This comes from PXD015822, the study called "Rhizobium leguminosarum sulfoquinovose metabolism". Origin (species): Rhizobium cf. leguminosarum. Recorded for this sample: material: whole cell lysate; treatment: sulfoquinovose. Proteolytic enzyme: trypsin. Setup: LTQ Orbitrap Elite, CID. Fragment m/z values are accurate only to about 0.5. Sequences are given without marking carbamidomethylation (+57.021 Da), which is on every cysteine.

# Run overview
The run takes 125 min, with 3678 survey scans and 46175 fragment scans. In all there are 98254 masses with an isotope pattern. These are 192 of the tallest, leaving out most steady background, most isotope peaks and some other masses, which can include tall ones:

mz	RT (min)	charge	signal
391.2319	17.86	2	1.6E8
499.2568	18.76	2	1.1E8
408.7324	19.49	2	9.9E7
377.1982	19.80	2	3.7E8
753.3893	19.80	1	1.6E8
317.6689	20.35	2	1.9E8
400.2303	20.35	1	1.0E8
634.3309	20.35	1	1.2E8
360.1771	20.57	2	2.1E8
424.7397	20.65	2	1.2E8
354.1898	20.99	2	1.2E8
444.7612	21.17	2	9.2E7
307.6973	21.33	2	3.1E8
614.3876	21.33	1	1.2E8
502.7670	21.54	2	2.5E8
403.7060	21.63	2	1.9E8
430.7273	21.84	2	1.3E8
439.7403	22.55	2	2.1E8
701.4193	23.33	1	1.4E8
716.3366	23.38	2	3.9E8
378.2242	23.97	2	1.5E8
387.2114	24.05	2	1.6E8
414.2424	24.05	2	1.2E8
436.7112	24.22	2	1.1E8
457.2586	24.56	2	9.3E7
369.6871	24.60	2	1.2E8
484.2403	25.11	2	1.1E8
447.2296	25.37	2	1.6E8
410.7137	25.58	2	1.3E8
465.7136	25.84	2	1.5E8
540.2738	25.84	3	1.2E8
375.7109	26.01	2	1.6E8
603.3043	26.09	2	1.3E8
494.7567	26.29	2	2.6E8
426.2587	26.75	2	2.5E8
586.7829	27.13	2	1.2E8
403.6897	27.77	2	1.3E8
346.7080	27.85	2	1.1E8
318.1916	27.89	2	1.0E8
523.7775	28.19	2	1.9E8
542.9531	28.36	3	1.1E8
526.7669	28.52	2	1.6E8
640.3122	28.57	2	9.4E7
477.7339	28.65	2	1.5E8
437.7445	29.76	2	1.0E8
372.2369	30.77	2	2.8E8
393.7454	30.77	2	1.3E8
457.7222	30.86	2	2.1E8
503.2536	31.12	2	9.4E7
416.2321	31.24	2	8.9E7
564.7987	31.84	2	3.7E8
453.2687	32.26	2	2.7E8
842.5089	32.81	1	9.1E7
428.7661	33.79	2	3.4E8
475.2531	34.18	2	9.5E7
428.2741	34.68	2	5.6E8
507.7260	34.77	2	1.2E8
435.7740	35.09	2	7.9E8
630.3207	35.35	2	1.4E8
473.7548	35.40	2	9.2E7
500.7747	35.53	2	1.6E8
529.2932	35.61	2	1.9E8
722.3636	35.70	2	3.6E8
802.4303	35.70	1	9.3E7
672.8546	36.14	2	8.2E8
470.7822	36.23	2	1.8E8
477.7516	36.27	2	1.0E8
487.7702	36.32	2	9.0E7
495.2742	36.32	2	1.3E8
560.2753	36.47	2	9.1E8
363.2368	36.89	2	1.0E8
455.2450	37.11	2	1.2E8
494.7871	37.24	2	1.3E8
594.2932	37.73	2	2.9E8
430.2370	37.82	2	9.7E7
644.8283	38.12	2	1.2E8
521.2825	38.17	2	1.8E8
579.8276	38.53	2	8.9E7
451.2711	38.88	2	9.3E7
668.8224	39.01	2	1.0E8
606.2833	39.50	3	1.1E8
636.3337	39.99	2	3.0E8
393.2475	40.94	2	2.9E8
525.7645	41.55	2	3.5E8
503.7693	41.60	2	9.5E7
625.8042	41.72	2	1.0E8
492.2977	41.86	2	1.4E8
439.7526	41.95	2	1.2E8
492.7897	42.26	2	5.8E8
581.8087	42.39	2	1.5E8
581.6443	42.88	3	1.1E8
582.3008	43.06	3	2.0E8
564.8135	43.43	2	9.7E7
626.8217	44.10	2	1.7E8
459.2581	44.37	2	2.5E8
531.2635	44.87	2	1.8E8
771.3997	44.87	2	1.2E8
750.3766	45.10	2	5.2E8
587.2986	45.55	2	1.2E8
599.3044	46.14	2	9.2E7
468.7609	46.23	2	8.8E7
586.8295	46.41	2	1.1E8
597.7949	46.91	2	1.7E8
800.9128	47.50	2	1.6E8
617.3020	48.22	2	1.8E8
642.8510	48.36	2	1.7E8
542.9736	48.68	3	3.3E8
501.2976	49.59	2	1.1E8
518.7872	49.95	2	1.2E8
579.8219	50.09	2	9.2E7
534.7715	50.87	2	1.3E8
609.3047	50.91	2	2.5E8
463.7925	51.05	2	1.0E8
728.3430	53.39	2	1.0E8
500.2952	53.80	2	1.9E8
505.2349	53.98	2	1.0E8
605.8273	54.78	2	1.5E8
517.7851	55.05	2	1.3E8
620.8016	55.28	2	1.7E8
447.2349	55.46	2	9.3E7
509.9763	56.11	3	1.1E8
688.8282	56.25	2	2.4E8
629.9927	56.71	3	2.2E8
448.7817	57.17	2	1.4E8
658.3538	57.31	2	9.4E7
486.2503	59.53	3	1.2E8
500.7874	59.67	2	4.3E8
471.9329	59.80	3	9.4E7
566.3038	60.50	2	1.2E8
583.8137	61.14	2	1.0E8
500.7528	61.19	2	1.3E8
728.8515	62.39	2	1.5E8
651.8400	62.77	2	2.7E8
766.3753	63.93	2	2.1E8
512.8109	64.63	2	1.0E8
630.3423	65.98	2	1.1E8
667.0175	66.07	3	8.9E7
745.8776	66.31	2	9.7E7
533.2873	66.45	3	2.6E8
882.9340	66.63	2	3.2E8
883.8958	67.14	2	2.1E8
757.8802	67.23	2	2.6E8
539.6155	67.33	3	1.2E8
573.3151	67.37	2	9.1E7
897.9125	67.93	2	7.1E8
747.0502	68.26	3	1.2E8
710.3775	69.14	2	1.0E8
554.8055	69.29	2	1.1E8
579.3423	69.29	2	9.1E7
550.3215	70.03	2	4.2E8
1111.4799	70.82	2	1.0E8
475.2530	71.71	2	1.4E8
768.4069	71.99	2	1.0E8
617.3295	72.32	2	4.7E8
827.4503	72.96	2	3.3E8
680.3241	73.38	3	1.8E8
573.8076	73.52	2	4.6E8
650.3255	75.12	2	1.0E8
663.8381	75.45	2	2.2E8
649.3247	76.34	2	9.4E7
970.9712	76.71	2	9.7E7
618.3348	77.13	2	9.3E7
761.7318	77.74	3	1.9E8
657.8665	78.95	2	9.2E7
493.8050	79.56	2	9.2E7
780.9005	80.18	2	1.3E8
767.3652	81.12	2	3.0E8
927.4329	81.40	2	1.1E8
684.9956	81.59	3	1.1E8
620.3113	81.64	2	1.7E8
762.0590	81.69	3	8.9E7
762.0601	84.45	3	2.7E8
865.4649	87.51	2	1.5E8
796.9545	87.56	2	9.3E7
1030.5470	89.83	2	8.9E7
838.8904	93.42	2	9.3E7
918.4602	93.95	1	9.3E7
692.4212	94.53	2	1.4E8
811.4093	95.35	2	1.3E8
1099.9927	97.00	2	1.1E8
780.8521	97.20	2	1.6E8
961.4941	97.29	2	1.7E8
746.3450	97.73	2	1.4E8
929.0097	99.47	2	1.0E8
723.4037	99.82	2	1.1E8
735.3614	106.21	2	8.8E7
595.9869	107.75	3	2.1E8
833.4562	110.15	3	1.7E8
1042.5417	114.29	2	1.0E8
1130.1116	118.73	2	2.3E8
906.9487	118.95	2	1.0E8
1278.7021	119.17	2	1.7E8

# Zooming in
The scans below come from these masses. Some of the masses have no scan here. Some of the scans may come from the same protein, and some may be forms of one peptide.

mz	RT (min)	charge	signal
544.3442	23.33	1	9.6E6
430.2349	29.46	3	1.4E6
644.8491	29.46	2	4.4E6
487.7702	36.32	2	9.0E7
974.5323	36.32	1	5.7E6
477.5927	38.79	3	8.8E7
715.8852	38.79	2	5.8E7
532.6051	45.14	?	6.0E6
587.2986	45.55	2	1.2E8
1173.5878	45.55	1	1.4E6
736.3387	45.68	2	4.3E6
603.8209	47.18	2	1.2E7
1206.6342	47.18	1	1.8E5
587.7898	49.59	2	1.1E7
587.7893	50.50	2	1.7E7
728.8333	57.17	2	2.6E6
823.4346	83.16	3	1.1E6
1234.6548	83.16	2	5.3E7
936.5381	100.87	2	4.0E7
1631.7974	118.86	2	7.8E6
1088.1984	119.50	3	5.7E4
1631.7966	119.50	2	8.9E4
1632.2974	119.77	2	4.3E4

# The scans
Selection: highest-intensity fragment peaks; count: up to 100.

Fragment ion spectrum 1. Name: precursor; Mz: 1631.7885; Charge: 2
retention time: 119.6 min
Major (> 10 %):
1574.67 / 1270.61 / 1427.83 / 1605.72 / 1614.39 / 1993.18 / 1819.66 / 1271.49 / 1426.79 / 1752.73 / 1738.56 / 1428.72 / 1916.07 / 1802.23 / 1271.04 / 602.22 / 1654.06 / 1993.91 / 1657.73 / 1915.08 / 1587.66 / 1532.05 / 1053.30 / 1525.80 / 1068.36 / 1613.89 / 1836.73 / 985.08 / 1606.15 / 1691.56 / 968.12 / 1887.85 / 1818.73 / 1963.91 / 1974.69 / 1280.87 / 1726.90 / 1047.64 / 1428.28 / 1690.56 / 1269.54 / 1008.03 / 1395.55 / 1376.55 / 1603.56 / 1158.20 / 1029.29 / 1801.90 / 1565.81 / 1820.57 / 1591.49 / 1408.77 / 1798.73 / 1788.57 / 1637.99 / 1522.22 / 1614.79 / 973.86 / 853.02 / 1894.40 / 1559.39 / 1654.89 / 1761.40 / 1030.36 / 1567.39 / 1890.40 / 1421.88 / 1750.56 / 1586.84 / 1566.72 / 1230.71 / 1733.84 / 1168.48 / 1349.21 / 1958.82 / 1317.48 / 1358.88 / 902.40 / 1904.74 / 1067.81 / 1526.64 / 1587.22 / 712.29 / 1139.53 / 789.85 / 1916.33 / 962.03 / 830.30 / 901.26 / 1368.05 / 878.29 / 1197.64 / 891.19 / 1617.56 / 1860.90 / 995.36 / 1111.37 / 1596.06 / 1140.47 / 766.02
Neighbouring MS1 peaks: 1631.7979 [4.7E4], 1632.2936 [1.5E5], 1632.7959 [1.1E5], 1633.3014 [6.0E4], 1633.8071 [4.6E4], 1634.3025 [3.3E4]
Explained peaks:
mz,ion
602.22,y6
901.26,y18++ or y9
1068.36,b10-H2O
1139.53,y12-H2O or y22++
1270.61,y13
1408.77,y15-H2O
1426.79,y15
1525.80,y16
1526.64,y16 isotope
1574.67,y30++
1591.49,b14-H2O
1654.06,y17
1654.89,y17 isotope
1818.73,b16-H2O
1836.73,b16
1915.08,y19
1916.07,y19 isotope
First choice: DSGNVDYYATFDNFQVGVLQAGSIVDGLGLK (0.90)
Protein: Periplasmic binding protein domain family protein (A4U53_02920, A0A179BR41, Rhizobium leguminosarum)

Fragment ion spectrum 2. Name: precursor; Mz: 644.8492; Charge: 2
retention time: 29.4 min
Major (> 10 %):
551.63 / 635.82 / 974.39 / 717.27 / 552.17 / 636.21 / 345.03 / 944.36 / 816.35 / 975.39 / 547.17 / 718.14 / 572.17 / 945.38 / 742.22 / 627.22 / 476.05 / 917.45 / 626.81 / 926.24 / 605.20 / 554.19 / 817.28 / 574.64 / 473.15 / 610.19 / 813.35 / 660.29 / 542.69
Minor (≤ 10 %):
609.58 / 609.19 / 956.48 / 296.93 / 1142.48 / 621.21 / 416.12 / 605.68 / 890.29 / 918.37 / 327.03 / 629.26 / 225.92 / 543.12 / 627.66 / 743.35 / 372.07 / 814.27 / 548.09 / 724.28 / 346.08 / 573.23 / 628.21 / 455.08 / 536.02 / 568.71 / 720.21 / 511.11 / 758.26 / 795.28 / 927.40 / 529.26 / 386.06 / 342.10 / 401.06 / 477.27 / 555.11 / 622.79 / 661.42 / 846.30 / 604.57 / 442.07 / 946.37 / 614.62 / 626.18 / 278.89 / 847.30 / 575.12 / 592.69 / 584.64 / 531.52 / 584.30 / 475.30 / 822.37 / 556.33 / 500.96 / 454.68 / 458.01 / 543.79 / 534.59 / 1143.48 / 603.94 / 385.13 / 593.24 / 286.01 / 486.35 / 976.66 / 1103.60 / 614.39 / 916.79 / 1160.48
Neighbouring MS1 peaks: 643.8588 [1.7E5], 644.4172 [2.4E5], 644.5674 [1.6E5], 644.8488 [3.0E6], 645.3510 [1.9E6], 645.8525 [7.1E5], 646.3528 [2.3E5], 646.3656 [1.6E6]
Explained peaks:
mz,ion
296.93,b3-H2O
327.03,y3-H2O
345.03,y3
372.07,b4
455.08,b5-H2O
473.15,b5
476.05,y4
529.26,y5-H2O
542.69,y11-H2O++
547.17,y5
548.09,y5 isotope
551.63,y11++
554.19,b6-H2O
572.17,b6
573.23,b6 isotope
609.19,y12++
629.26,b7
635.82,precursor-H2O++
660.29,y6
661.42,y6 isotope
717.27,y7
718.14,y7 isotope
724.28,b8-H2O
742.22,b8
743.35,b8 isotope
795.28,b9-H2O
813.35,b9
814.27,b9 isotope
816.35,y8
817.28,y8 isotope
917.45,y9
918.37,y9 isotope
944.36,b10
945.38,b10 isotope
956.48,y10-H2O
974.39,y10
975.39,y10 isotope
1142.48,b12
1143.48,b12 isotope
First choice: ADKGTVGIAMPTK (0.99)
Protein: Periplasmic binding protein domain family protein (A4U53_02920, A0A179BR41, Rhizobium leguminosarum)

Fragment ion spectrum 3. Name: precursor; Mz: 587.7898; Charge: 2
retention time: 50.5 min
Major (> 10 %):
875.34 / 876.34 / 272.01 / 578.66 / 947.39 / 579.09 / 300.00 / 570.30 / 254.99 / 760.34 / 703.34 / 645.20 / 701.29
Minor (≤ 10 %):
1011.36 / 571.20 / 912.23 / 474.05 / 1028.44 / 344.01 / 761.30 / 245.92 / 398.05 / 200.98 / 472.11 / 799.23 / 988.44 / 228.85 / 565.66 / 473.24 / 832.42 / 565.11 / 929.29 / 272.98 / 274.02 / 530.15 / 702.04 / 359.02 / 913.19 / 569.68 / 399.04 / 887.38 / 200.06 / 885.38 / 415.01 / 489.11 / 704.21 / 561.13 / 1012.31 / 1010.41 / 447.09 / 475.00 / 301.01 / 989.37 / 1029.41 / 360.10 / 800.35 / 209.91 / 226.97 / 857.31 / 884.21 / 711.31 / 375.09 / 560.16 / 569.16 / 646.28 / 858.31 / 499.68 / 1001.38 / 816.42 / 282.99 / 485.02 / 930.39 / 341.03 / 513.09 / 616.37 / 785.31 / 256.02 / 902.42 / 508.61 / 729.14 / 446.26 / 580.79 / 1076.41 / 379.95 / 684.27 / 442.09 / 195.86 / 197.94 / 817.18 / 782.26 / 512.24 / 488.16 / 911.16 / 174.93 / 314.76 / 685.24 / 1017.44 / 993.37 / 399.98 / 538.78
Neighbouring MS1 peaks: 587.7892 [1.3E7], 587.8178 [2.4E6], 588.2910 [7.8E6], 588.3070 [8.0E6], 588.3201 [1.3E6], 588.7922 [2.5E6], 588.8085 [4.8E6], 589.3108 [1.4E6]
Explained peaks:
mz,ion
272.01,a2
300.00,b2
359.02,y3
415.01,b3
530.15,b4
569.16,b5-H2O
578.66,precursor-H2O++
645.20,y6
646.28,y6 isotope
702.04,b6
760.34,y7
761.30,y7 isotope
799.23,b7-NH3
800.35,b7-NH3 isotope
857.31,y8-H2O
875.34,y8
876.34,y8 isotope
912.23,b8-NH3
913.19,b8-NH3 isotope
929.29,b8
930.39,b8 isotope
988.44,y9
989.37,y9 isotope
1010.41,b9-H2O
1011.36,b9-NH3
1012.31,b9-NH3 isotope
1028.44,b9
1029.41,b9 isotope
First choice: WIDDGN[Deamidated]NIVK (0.70); alternatively WIDDGNN[Deamidated]IVK (0.25)
The doubt is over which residue is modified.
Protein: Periplasmic binding protein domain family protein (A4U53_02920, A0A179BR41, Rhizobium leguminosarum)

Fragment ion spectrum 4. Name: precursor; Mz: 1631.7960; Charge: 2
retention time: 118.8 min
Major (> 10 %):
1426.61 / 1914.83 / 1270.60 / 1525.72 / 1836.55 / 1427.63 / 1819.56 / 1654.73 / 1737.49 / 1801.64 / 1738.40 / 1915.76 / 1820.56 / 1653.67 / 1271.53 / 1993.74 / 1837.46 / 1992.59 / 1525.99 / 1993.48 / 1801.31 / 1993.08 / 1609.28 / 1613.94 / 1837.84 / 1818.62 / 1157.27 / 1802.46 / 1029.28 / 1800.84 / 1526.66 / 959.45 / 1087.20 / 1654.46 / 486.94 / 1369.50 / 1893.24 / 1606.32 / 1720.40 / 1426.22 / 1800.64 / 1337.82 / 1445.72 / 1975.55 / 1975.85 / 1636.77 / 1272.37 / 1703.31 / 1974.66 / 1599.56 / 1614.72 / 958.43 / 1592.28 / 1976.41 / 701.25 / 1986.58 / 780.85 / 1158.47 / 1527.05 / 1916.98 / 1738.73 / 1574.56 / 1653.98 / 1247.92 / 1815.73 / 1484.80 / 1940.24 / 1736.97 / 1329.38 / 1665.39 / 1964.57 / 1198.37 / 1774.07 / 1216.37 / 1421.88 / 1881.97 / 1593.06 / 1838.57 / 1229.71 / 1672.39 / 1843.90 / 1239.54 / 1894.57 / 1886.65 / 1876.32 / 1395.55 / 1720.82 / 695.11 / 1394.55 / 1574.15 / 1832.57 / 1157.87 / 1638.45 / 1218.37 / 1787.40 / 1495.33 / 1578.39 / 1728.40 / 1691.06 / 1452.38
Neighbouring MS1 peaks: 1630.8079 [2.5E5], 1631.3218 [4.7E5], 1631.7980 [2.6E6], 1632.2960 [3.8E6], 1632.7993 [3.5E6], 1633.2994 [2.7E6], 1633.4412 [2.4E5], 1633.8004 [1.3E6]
Same precursor as scan 1. Shared peaks include scan 1's b16, y13, y15, y16, y17 and y19.
Explained peaks:
mz,ion
486.94,y5
701.25,y7
958.43,y10
1029.28,y11
1157.27,y12
1216.37,b11-NH3
1270.60,y13
1271.53,y13 isotope
1369.50,y14
1395.55,y26++
1426.61,y15
1427.63,y15 isotope
1525.72,y16
1574.15,y30++
1592.28,b14-NH3
1609.28,b14
1636.77,y17-NH3
1653.67,y17
1720.40,b15-NH3
1737.49,b15
1738.40,b15 isotope
1800.84,y18
1818.62,b16-H2O
1836.55,b16
1837.46,b16 isotope
1914.83,y19
1915.76,y19 isotope
1974.66,b18-H2O
1975.55,b18-H2O isotope
1992.59,b18
First choice: DSGNVDYYATFDNFQVGVLQAGSIVDGLGLK (0.99)
Protein: Periplasmic binding protein domain family protein (A4U53_02920, A0A179BR41, Rhizobium leguminosarum)

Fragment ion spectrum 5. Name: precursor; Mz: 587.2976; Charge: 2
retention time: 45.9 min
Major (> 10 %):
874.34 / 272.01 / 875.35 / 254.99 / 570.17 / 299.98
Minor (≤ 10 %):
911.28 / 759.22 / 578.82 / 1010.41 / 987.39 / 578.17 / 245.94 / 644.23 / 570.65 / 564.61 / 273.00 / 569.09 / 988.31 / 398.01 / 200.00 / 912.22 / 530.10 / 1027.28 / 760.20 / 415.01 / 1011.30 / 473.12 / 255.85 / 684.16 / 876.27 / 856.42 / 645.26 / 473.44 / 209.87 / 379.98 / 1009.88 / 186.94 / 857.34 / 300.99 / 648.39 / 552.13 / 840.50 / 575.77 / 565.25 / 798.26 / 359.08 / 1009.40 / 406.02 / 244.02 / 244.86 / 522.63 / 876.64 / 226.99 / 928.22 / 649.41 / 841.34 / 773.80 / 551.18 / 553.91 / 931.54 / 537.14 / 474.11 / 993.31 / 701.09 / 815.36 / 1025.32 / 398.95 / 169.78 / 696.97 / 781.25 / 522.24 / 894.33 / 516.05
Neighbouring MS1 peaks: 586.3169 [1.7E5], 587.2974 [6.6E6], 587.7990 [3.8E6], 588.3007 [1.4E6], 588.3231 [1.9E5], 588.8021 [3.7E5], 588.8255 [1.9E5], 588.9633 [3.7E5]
Explained peaks:
mz,ion
245.94,y2
272.01,a2
299.98,b2
398.01,b3-NH3
398.95,b3-NH3 isotope
415.01,b3
473.12,y4
530.10,b4
569.09,b5-H2O
570.17,y5-NH3
578.17,precursor-H2O++
644.23,y6
645.26,y6 isotope
684.16,b6-NH3
759.22,y7
760.20,y7 isotope
874.34,y8
875.35,y8 isotope
911.28,b8-NH3
912.22,b8-NH3 isotope
987.39,y9
988.31,y9 isotope
1010.41,b9-NH3
1011.30,b9-NH3 isotope
1027.28,b9
First choice: WIDDGNNIVK (0.99)
Protein: Periplasmic binding protein domain family protein (A4U53_02920, A0A179BR41, Rhizobium leguminosarum)

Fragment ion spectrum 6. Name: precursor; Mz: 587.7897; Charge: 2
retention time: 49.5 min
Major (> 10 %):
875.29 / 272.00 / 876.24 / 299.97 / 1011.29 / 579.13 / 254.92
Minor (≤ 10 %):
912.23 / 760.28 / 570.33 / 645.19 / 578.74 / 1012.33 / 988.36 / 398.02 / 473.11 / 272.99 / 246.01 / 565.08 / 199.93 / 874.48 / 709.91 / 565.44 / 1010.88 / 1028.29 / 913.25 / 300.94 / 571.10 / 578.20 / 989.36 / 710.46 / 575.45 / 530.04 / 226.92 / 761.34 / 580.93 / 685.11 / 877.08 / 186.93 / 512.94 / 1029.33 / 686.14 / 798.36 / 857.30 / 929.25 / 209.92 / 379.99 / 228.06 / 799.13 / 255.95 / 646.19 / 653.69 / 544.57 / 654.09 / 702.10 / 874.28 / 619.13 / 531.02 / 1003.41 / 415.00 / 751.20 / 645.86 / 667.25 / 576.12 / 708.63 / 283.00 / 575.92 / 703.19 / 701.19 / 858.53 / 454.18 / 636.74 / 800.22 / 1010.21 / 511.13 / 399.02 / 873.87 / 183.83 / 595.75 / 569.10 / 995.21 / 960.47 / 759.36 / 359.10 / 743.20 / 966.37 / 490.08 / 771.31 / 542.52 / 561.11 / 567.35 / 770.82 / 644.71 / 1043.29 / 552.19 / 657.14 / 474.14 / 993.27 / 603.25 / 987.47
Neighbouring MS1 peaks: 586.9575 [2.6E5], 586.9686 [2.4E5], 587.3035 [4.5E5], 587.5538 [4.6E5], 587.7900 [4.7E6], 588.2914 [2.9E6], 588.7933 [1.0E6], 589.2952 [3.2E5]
Compared with scan 5, the neutral mass is about 0.98 Da heavier. Recurring here: scan 5's b2, b4, y2 and y4.
Explained peaks:
mz,ion
246.01,y2
272.00,a2
299.97,b2
473.11,y4
474.14,y4 isotope
530.04,b4
578.74,precursor-H2O++
645.19,y6
685.11,b6-NH3
760.28,y7
761.34,y7 isotope
857.30,y8-H2O
875.29,y8
876.24,y8 isotope
912.23,b8-NH3
913.25,b8-NH3 isotope
929.25,b8
988.36,y9
989.36,y9 isotope
1011.29,b9-NH3
1012.33,b9-NH3 isotope
1028.29,b9
1029.33,b9 isotope
First choice: WIDDGN[Deamidated]NIVK (0.80); alternatively WIDDGNN[Deamidated]IVK (0.15)
The doubt is over which residue is modified.
Protein: Periplasmic binding protein domain family protein (A4U53_02920, A0A179BR41, Rhizobium leguminosarum)

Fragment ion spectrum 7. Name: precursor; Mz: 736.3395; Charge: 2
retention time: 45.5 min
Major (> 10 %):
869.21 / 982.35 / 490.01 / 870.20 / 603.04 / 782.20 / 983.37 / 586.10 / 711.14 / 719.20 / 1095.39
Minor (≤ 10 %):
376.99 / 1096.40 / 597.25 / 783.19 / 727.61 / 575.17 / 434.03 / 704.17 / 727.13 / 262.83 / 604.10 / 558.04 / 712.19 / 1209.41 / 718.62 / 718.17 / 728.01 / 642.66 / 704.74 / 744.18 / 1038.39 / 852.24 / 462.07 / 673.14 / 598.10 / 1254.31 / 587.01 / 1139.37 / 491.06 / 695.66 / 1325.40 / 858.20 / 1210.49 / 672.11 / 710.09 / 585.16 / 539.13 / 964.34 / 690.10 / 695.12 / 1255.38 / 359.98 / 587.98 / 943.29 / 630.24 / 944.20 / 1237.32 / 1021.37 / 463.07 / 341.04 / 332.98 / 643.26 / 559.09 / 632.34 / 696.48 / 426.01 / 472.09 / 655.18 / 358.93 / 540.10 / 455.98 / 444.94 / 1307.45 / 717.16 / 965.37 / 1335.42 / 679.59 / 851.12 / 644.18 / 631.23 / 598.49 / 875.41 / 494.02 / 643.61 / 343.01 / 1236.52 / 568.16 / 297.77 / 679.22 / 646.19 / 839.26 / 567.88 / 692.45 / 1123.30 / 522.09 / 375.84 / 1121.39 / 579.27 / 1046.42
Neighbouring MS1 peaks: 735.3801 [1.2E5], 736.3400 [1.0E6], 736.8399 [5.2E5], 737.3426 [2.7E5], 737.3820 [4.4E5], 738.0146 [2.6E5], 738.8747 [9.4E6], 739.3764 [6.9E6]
Explained peaks:
mz,ion
262.83,b2
332.98,y3
358.93,b3-H2O
359.98,b3-NH3
376.99,b3
434.03,y4
462.07,a4
472.09,b4-H2O
490.01,b4
491.06,b4 isotope
575.17,a5
585.16,b5-H2O
586.10,b5-NH3
587.01,b5-NH3 isotope
597.25,y5
598.10,y5 isotope
603.04,b5
604.10,b5 isotope
672.11,b6-H2O
673.14,b6-NH3
690.10,b6
711.14,y6
712.19,y6 isotope
744.18,b7-NH3
782.20,y7
783.19,y7 isotope
852.24,y8-NH3
858.20,b8-NH3
869.21,y8
870.20,y8 isotope
964.34,y9-H2O
982.35,y9
983.37,y9 isotope
1038.39,b9
1095.39,y10
1096.40,y10 isotope
1139.37,b10
1209.41,y11
1210.49,y11 isotope
1237.32,b11-NH3
1254.31,b11
1255.38,b11 isotope
1325.40,b12
First choice: M[Oxidation]DNLLSANYTDAK (0.99)
Protein: Periplasmic binding protein domain family protein (A4U53_02920, A0A179BR41, Rhizobium leguminosarum)

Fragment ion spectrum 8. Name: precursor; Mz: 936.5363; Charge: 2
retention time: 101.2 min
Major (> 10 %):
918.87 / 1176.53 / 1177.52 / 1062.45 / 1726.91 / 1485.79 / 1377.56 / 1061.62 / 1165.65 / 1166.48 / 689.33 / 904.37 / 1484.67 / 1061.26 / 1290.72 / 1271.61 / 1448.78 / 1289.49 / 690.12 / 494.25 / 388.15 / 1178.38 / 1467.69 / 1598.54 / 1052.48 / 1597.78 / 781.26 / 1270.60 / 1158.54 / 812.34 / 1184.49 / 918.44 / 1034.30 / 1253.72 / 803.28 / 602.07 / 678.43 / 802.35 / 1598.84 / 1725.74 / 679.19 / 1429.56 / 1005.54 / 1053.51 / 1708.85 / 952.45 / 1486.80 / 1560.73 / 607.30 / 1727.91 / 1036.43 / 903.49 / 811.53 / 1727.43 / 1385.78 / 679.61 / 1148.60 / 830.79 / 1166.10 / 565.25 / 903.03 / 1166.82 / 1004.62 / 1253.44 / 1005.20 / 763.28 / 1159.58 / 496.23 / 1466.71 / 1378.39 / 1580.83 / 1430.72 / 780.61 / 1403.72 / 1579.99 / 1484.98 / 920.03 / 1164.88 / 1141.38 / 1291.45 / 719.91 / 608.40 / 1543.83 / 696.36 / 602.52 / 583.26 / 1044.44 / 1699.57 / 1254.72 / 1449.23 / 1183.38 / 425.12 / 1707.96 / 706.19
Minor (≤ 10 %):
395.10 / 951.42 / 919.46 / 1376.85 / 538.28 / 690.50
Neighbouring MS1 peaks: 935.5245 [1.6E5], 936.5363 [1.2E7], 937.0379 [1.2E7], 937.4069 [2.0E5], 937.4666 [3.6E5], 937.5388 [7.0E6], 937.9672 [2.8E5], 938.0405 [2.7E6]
Explained peaks:
mz,ion
388.15,y3
425.12,b4
496.23,b5
565.25,b6-H2O
583.26,b6
602.07,y5
678.43,b7-H2O
689.33,y6
696.36,b7
802.35,y7
811.53,b8
903.49,y8
951.42,b10-H2O
1004.62,y9
1044.44,y10-NH3
1052.48,b11-H2O
1053.51,b11-H2O isotope
1061.62,y10
1158.54,y11-H2O
1159.58,y11-H2O isotope
1165.65,b12-H2O
1176.53,y11
1177.52,y11 isotope
1270.60,b13
1289.49,y12
1385.78,b14
1466.71,b15-H2O
1484.67,b15
1560.73,y15
1597.78,b16
1708.85,b17-NH3
1725.74,b17
First choice: VLVIASIDGTTLSDVLQK (0.99)
Protein: Periplasmic binding protein domain family protein (A4U53_02920, A0A179BR41, Rhizobium leguminosarum)

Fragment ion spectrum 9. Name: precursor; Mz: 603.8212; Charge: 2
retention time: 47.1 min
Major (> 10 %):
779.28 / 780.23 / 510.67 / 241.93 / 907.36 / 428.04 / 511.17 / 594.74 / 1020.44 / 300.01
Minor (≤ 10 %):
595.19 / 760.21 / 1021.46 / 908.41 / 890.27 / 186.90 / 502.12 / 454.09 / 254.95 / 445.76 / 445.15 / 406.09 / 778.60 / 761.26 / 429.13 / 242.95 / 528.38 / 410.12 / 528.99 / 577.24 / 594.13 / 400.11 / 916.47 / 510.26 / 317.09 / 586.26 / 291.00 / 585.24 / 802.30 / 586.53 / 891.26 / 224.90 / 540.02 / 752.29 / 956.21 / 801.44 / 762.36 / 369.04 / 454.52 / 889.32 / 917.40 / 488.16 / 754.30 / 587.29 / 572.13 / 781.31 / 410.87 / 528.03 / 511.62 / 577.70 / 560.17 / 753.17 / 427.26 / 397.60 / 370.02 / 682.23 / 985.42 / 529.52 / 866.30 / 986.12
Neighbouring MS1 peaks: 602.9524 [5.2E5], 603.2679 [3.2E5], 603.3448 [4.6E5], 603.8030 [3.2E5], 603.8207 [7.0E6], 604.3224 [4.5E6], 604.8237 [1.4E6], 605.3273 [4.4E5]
Explained peaks:
mz,ion
300.01,b3
400.11,a4
406.09,y4
410.12,b4-H2O
428.04,b4
429.13,b4 isotope
445.15,y8-H2O++
454.09,y8++
510.67,y9++
594.74,precursor-H2O++
779.28,y7
780.23,y7 isotope
890.27,y8-NH3
891.26,y8-NH3 isotope
907.36,y8
908.41,y8 isotope
916.47,b8
917.40,b8 isotope
1020.44,y9
1021.46,y9 isotope
First choice: SVLQPYIDSGK (0.99)
Protein: Periplasmic binding protein domain family protein (A4U53_02920, A0A179BR41, Rhizobium leguminosarum)

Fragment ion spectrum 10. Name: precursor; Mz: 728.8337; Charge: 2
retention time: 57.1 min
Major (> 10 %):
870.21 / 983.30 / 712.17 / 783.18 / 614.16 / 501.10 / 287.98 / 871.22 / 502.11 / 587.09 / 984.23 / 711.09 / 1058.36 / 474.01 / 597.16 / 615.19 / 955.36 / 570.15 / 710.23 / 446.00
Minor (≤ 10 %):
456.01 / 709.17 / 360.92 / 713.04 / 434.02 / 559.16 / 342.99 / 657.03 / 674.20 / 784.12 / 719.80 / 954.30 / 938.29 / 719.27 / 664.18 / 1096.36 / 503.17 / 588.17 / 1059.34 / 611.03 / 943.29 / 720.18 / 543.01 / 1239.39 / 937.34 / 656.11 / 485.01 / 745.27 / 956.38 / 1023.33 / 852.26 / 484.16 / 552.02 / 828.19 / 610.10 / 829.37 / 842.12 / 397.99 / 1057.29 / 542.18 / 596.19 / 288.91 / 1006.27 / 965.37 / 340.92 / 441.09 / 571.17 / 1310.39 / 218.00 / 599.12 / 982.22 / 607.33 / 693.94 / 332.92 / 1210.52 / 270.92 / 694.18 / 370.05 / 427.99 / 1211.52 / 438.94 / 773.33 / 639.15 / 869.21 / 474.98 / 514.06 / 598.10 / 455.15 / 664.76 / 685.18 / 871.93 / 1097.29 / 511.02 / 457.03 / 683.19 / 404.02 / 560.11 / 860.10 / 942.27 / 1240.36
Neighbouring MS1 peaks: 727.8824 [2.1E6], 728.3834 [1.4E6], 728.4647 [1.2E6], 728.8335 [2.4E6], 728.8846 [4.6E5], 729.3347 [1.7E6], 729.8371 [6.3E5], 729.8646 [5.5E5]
Against scan 7, this peptide measures about 15.01 Da lighter. Shared peaks include scan 7's y4 and y5. Shifted by that mass: scan 7's b9 to 1023.33, b11 to 1239.39, b12 to 1310.39.
Explained peaks:
mz,ion
218.00,y2
342.99,b3-H2O
360.92,b3
434.02,y4
446.00,a4
456.01,b4-H2O
474.01,b4
474.98,b4 isotope
559.16,a5
570.15,b5-NH3
571.17,b5-NH3 isotope
587.09,b5
588.17,b5 isotope
597.16,y5
598.10,y5 isotope
656.11,b6-H2O
674.20,b6
694.18,y6-H2O
712.17,y6
713.04,y6 isotope
745.27,b7
783.18,y7
784.12,y7 isotope
842.12,b8-H2O
852.26,y8-H2O
870.21,y8
871.22,y8 isotope
965.37,y9-H2O
983.30,y9
984.23,y9 isotope
1006.27,b9-NH3
1023.33,b9
1210.52,y11
1211.52,y11 isotope
1239.39,b11
1240.36,b11 isotope
1310.39,b12
First choice: MDNLLSAN[Deamidated]YTDAK (0.98)
Protein: Periplasmic binding protein domain family protein (A4U53_02920, A0A179BR41, Rhizobium leguminosarum)

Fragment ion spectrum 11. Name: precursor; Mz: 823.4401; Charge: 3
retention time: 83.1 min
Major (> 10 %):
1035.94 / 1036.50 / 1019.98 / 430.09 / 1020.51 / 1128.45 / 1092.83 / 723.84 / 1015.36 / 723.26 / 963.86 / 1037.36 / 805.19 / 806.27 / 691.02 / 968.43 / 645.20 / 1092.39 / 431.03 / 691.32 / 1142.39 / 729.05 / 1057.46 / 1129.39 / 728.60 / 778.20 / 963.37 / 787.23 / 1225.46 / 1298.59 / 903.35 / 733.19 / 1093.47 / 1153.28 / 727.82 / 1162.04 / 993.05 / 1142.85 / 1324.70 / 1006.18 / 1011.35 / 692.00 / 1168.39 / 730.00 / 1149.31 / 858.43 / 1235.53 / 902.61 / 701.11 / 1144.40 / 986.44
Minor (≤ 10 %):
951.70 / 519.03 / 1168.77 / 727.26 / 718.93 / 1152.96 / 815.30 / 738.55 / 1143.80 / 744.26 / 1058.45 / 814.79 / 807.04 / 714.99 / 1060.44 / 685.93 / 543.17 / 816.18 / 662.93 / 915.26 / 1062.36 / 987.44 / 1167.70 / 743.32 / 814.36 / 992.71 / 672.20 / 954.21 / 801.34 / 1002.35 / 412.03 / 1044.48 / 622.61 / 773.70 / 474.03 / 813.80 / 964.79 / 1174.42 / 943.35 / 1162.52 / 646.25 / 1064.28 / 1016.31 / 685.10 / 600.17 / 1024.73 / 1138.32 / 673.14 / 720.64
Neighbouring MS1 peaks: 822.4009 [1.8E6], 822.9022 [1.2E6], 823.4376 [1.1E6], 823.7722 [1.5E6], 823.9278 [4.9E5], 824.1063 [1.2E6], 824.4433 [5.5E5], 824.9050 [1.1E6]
Explained peaks:
mz,ion
412.03,y4-H2O
430.09,y4
431.03,y4 isotope
543.17,y5
662.93,b14++
672.20,y6
727.26,y14++
743.32,y7
787.23,b9-H2O
805.19,b9
858.43,y8
963.37,b20++
986.44,y9
1015.36,b11
1016.31,b11 isotope
1019.98,b21++
1128.45,y22++
1144.40,y11
1225.46,b13
1324.70,b14
First choice: GVGYGTAAQPLPIVTGQDAEIPSVK (0.99)
Protein: Periplasmic binding protein domain family protein (A4U53_02920, A0A179BR41, Rhizobium leguminosarum)

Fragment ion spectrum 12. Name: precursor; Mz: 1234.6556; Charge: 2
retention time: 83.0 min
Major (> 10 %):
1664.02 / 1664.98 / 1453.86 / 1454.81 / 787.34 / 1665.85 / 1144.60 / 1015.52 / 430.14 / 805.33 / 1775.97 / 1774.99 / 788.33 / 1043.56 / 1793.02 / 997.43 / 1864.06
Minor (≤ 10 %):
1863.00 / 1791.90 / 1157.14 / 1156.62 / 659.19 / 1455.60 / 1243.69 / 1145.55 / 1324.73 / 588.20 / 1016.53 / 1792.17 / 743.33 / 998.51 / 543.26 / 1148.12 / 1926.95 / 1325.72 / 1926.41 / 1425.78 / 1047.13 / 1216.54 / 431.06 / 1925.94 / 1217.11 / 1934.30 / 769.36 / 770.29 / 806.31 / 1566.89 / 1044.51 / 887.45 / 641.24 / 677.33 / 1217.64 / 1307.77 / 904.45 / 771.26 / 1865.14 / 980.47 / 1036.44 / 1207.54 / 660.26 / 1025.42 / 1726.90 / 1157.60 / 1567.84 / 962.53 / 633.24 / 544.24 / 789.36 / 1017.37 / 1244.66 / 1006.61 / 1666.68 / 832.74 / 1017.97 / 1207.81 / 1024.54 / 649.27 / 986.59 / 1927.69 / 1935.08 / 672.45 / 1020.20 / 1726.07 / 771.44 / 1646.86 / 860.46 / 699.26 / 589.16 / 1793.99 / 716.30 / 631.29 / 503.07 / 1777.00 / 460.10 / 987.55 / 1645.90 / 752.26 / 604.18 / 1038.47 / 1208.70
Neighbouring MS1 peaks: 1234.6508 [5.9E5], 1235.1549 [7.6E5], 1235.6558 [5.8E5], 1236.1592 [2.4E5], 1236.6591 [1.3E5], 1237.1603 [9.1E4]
The same neutral mass as scan 11, at another charge and at about the same time. Recurring here: scan 11's b11, b14, y4, y5, y6, y7, y9 and y11.
Explained peaks:
mz,ion
430.14,y4
431.06,y4 isotope
543.26,y5
588.20,b7-H2O
589.16,b7-H2O isotope
649.27,a8
659.19,b8-H2O
672.45,y6
677.33,b8
743.33,y7
787.34,b9-H2O
805.33,b9
806.31,b9 isotope
986.59,y9
997.43,b11-H2O
1015.52,b11
1016.53,b11 isotope
1043.56,y10
1044.51,y10 isotope
1144.60,y11
1145.55,y11 isotope
1156.62,y23++
1243.69,y12
1244.66,y12 isotope
1307.77,b14-NH3
1324.73,b14
1325.72,b14 isotope
1425.78,b15
1453.86,y14
1454.81,y14 isotope
1566.89,y15
1567.84,y15 isotope
1645.90,y16-H2O
1646.86,y16-NH3
1664.02,y16
1664.98,y16 isotope
1774.99,y17-NH3
1775.97,y17-NH3 isotope
1791.90,y17
1863.00,y18
1864.06,y18 isotope
1925.94,b20
First choice: GVGYGTAAQPLPIVTGQDAEIPSVK (0.99)
Protein: Periplasmic binding protein domain family protein (A4U53_02920, A0A179BR41, Rhizobium leguminosarum)

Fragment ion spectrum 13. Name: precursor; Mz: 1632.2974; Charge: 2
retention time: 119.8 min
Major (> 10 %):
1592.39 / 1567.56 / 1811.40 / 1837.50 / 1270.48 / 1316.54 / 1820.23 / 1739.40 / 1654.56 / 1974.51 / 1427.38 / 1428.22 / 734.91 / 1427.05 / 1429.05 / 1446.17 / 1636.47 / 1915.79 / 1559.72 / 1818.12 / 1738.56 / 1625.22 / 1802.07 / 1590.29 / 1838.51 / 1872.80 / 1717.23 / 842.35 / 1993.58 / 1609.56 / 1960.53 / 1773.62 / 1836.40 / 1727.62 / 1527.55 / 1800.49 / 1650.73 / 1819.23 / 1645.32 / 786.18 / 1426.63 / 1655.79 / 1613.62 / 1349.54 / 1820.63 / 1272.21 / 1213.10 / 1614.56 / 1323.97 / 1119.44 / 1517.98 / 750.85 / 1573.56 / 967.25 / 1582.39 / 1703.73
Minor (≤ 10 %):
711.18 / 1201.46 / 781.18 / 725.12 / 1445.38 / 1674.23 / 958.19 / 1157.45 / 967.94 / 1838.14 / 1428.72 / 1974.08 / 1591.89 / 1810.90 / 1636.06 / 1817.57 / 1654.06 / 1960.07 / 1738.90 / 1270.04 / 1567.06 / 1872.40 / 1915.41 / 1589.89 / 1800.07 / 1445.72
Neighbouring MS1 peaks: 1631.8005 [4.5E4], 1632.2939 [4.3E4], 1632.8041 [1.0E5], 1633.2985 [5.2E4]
Explained peaks: no ion series assigned
First choice: not identified

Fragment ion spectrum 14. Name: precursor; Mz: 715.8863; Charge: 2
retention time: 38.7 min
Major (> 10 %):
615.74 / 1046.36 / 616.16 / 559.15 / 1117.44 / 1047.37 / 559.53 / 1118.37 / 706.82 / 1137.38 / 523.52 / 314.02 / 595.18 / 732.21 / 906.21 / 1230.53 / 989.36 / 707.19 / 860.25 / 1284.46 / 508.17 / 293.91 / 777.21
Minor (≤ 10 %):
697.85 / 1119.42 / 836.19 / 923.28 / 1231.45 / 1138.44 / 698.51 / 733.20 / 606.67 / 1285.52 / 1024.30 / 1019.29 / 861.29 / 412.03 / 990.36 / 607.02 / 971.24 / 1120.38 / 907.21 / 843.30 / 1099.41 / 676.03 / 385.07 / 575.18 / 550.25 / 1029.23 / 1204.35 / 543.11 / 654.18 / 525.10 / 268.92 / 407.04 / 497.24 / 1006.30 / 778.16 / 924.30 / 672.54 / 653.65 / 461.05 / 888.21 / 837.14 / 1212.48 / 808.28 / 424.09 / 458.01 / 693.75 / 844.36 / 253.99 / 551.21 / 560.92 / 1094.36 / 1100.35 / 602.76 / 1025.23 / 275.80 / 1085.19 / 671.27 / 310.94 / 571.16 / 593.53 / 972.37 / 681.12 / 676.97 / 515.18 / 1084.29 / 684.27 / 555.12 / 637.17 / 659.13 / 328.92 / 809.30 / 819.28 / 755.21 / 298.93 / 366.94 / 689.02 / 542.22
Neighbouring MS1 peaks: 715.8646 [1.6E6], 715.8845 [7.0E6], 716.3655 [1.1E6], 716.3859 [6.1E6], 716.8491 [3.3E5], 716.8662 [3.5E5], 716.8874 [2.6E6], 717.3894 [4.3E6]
Explained peaks:
mz,ion
293.91,y2
314.02,b3
385.07,b4
407.04,y3
424.09,b5-H2O
508.17,y4
523.52,y9++
543.11,a6
559.15,y10++
571.16,b6
595.18,y5
615.74,y11++
681.12,b7-H2O
706.82,precursor-H2O++
732.21,y6
733.20,y6 isotope
808.28,a8
819.28,b8-NH3
836.19,b8
837.14,b8 isotope
843.30,y7-NH3
844.36,y7-NH3 isotope
860.25,y7
861.29,y7 isotope
906.21,b9-NH3
907.21,b9-NH3 isotope
923.28,b9
924.30,b9 isotope
971.24,y8-H2O
989.36,y8
990.36,y8 isotope
1006.30,b10-H2O
1024.30,b10
1025.23,b10 isotope
1046.36,y9
1047.37,y9 isotope
1099.41,y10-H2O
1117.44,y10
1118.37,y10 isotope
1137.38,b11
1138.44,b11 isotope
1212.48,y11-H2O
1230.53,y11
1231.45,y11 isotope
1284.46,b12
1285.52,b12 isotope
First choice: SIIAGEQHSTIFK (0.99)
Protein: Periplasmic binding protein domain family protein (A4U53_02920, A0A179BR41, Rhizobium leguminosarum)

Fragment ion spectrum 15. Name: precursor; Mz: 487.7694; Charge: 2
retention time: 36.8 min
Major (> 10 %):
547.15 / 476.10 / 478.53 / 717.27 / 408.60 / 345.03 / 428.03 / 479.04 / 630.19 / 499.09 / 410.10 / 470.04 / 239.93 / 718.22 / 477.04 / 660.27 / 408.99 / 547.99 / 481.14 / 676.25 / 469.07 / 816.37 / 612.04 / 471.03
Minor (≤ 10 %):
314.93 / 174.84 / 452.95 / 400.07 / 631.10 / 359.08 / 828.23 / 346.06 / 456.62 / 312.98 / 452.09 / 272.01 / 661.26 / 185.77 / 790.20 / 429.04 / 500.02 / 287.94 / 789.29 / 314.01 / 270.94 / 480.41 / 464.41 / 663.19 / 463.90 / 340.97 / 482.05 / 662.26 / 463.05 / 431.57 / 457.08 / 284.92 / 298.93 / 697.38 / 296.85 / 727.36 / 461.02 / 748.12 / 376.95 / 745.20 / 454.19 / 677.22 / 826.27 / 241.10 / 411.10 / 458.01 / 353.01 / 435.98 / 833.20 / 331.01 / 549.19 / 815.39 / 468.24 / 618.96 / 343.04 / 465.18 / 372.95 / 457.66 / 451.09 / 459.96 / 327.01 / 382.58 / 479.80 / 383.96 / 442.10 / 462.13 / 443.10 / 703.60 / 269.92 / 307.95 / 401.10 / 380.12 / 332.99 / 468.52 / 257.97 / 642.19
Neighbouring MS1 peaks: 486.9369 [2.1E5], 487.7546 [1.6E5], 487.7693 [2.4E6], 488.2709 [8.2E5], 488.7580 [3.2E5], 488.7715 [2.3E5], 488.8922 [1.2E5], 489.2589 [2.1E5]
Compared with scan 2, this peptide measures about 314.16 Da lighter. Recurring here: that scan's y3, y4, y5, y6, y7 and y8. Moved by the same mass: that scan's b6 to 257.97 (b3 here), b7 to 314.93 (b4 here), b8 to 428.03 (b5 here), b9 to 499.09 (b6 here), b10 to 630.19 (b7 here).
Explained peaks:
mz,ion
239.93,b3-H2O
257.97,b3
314.93,b4
345.03,y3
408.60,y8++
410.10,b5-H2O
411.10,b5-H2O isotope
428.03,b5
429.04,b5 isotope
476.10,y4
477.04,y4 isotope
478.53,precursor-H2O++
481.14,b6-H2O
482.05,b6-H2O isotope
499.09,b6
500.02,b6 isotope
547.15,y5
547.99,y5 isotope
630.19,b7
631.10,b7 isotope
642.19,y6-H2O
660.27,y6
661.26,y6 isotope
717.27,y7
718.22,y7 isotope
816.37,y8
828.23,b9
First choice: GTVGIAMPTK (0.99)
Protein: Periplasmic binding protein domain family protein (A4U53_02920, A0A179BR41, Rhizobium leguminosarum)

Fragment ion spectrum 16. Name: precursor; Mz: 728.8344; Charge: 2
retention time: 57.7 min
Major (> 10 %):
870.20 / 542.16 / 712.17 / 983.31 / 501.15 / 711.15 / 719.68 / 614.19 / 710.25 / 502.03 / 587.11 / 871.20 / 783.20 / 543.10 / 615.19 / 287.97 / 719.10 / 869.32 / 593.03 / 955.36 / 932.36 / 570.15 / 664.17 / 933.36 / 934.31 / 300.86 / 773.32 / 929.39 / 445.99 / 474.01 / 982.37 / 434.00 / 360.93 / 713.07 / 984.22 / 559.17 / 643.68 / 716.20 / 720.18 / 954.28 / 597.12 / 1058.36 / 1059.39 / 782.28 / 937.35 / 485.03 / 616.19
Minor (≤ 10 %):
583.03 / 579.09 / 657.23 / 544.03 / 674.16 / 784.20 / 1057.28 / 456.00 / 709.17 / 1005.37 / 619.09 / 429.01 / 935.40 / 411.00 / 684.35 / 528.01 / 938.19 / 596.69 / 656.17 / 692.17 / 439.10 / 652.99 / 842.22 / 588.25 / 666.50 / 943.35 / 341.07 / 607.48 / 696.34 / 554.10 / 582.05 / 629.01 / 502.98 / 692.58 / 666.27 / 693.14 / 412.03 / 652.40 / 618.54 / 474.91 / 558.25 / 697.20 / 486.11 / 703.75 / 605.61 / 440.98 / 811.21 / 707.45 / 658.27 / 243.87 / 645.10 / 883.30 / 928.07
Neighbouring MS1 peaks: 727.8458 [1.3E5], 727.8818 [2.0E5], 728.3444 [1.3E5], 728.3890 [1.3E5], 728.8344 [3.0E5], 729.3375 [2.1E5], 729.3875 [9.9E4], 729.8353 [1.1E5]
Same precursor as scan 10. Recurring here: that scan's b5, b6, y4, y5, y6, y7, y8 and y9.
Explained peaks:
mz,ion
360.93,b3
434.00,y4
445.99,a4
456.00,b4-H2O
474.01,b4
474.91,b4 isotope
559.17,a5
570.15,b5-NH3
587.11,b5
588.25,b5 isotope
597.12,y5
656.17,b6-H2O
674.16,b6
712.17,y6
713.07,y6 isotope
719.68,precursor-H2O++
783.20,y7
784.20,y7 isotope
842.22,b8-H2O
870.20,y8
871.20,y8 isotope
983.31,y9
984.22,y9 isotope
1005.37,b9-H2O
First choice: MDNLLSAN[Deamidated]YTDAK (0.90)
Protein: Periplasmic binding protein domain family protein (A4U53_02920, A0A179BR41, Rhizobium leguminosarum)

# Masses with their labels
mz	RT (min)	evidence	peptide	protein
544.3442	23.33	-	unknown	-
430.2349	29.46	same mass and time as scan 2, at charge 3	ADKGTVGIAMPTK	Periplasmic binding protein domain family protein (A0A179BR41)
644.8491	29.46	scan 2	ADKGTVGIAMPTK	Periplasmic binding protein domain family protein (A0A179BR41)
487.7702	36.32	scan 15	GTVGIAMPTK	Periplasmic binding protein domain family protein (A0A179BR41)
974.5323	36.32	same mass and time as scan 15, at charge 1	GTVGIAMPTK	Periplasmic binding protein domain family protein (A0A179BR41)
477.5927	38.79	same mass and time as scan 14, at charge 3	SIIAGEQHSTIFK	Periplasmic binding protein domain family protein (A0A179BR41)
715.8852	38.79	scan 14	SIIAGEQHSTIFK	Periplasmic binding protein domain family protein (A0A179BR41)
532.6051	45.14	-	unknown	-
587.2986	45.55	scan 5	WIDDGNNIVK	Periplasmic binding protein domain family protein (A0A179BR41)
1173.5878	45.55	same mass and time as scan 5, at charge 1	WIDDGNNIVK	Periplasmic binding protein domain family protein (A0A179BR41)
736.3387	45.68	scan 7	M[Oxidation]DNLLSANYTDAK	Periplasmic binding protein domain family protein (A0A179BR41)
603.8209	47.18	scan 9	SVLQPYIDSGK	Periplasmic binding protein domain family protein (A0A179BR41)
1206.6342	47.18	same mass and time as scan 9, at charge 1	SVLQPYIDSGK	Periplasmic binding protein domain family protein (A0A179BR41)
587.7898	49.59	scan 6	WIDDGN[Deamidated]NIVK (site uncertain)	Periplasmic binding protein domain family protein (A0A179BR41)
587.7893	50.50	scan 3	WIDDGN[Deamidated]NIVK (site uncertain)	Periplasmic binding protein domain family protein (A0A179BR41)
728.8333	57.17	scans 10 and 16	MDNLLSAN[Deamidated]YTDAK	Periplasmic binding protein domain family protein (A0A179BR41)
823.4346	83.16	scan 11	GVGYGTAAQPLPIVTGQDAEIPSVK	Periplasmic binding protein domain family protein (A0A179BR41)
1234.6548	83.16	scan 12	GVGYGTAAQPLPIVTGQDAEIPSVK	Periplasmic binding protein domain family protein (A0A179BR41)
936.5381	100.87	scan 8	VLVIASIDGTTLSDVLQK	Periplasmic binding protein domain family protein (A0A179BR41)
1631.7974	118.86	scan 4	DSGNVDYYATFDNFQVGVLQAGSIVDGLGLK	Periplasmic binding protein domain family protein (A0A179BR41)
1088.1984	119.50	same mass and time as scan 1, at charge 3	DSGNVDYYATFDNFQVGVLQAGSIVDGLGLK	Periplasmic binding protein domain family protein (A0A179BR41)
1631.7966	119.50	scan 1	DSGNVDYYATFDNFQVGVLQAGSIVDGLGLK	Periplasmic binding protein domain family protein (A0A179BR41)
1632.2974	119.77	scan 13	unknown	-

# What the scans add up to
- Scans 1, 2, 3, 4, 5, 6, 7, 8, 9, 10, 11, 12, 14, 15 and 16: 9 peptides of Periplasmic binding protein domain family protein (A4U53_02920, A0A179BR41, Rhizobium leguminosarum). These scans cover residues 25-37, 42-51, 86-103, 120-150, 179-189, 216-228 and 249-286 of its 354 residues.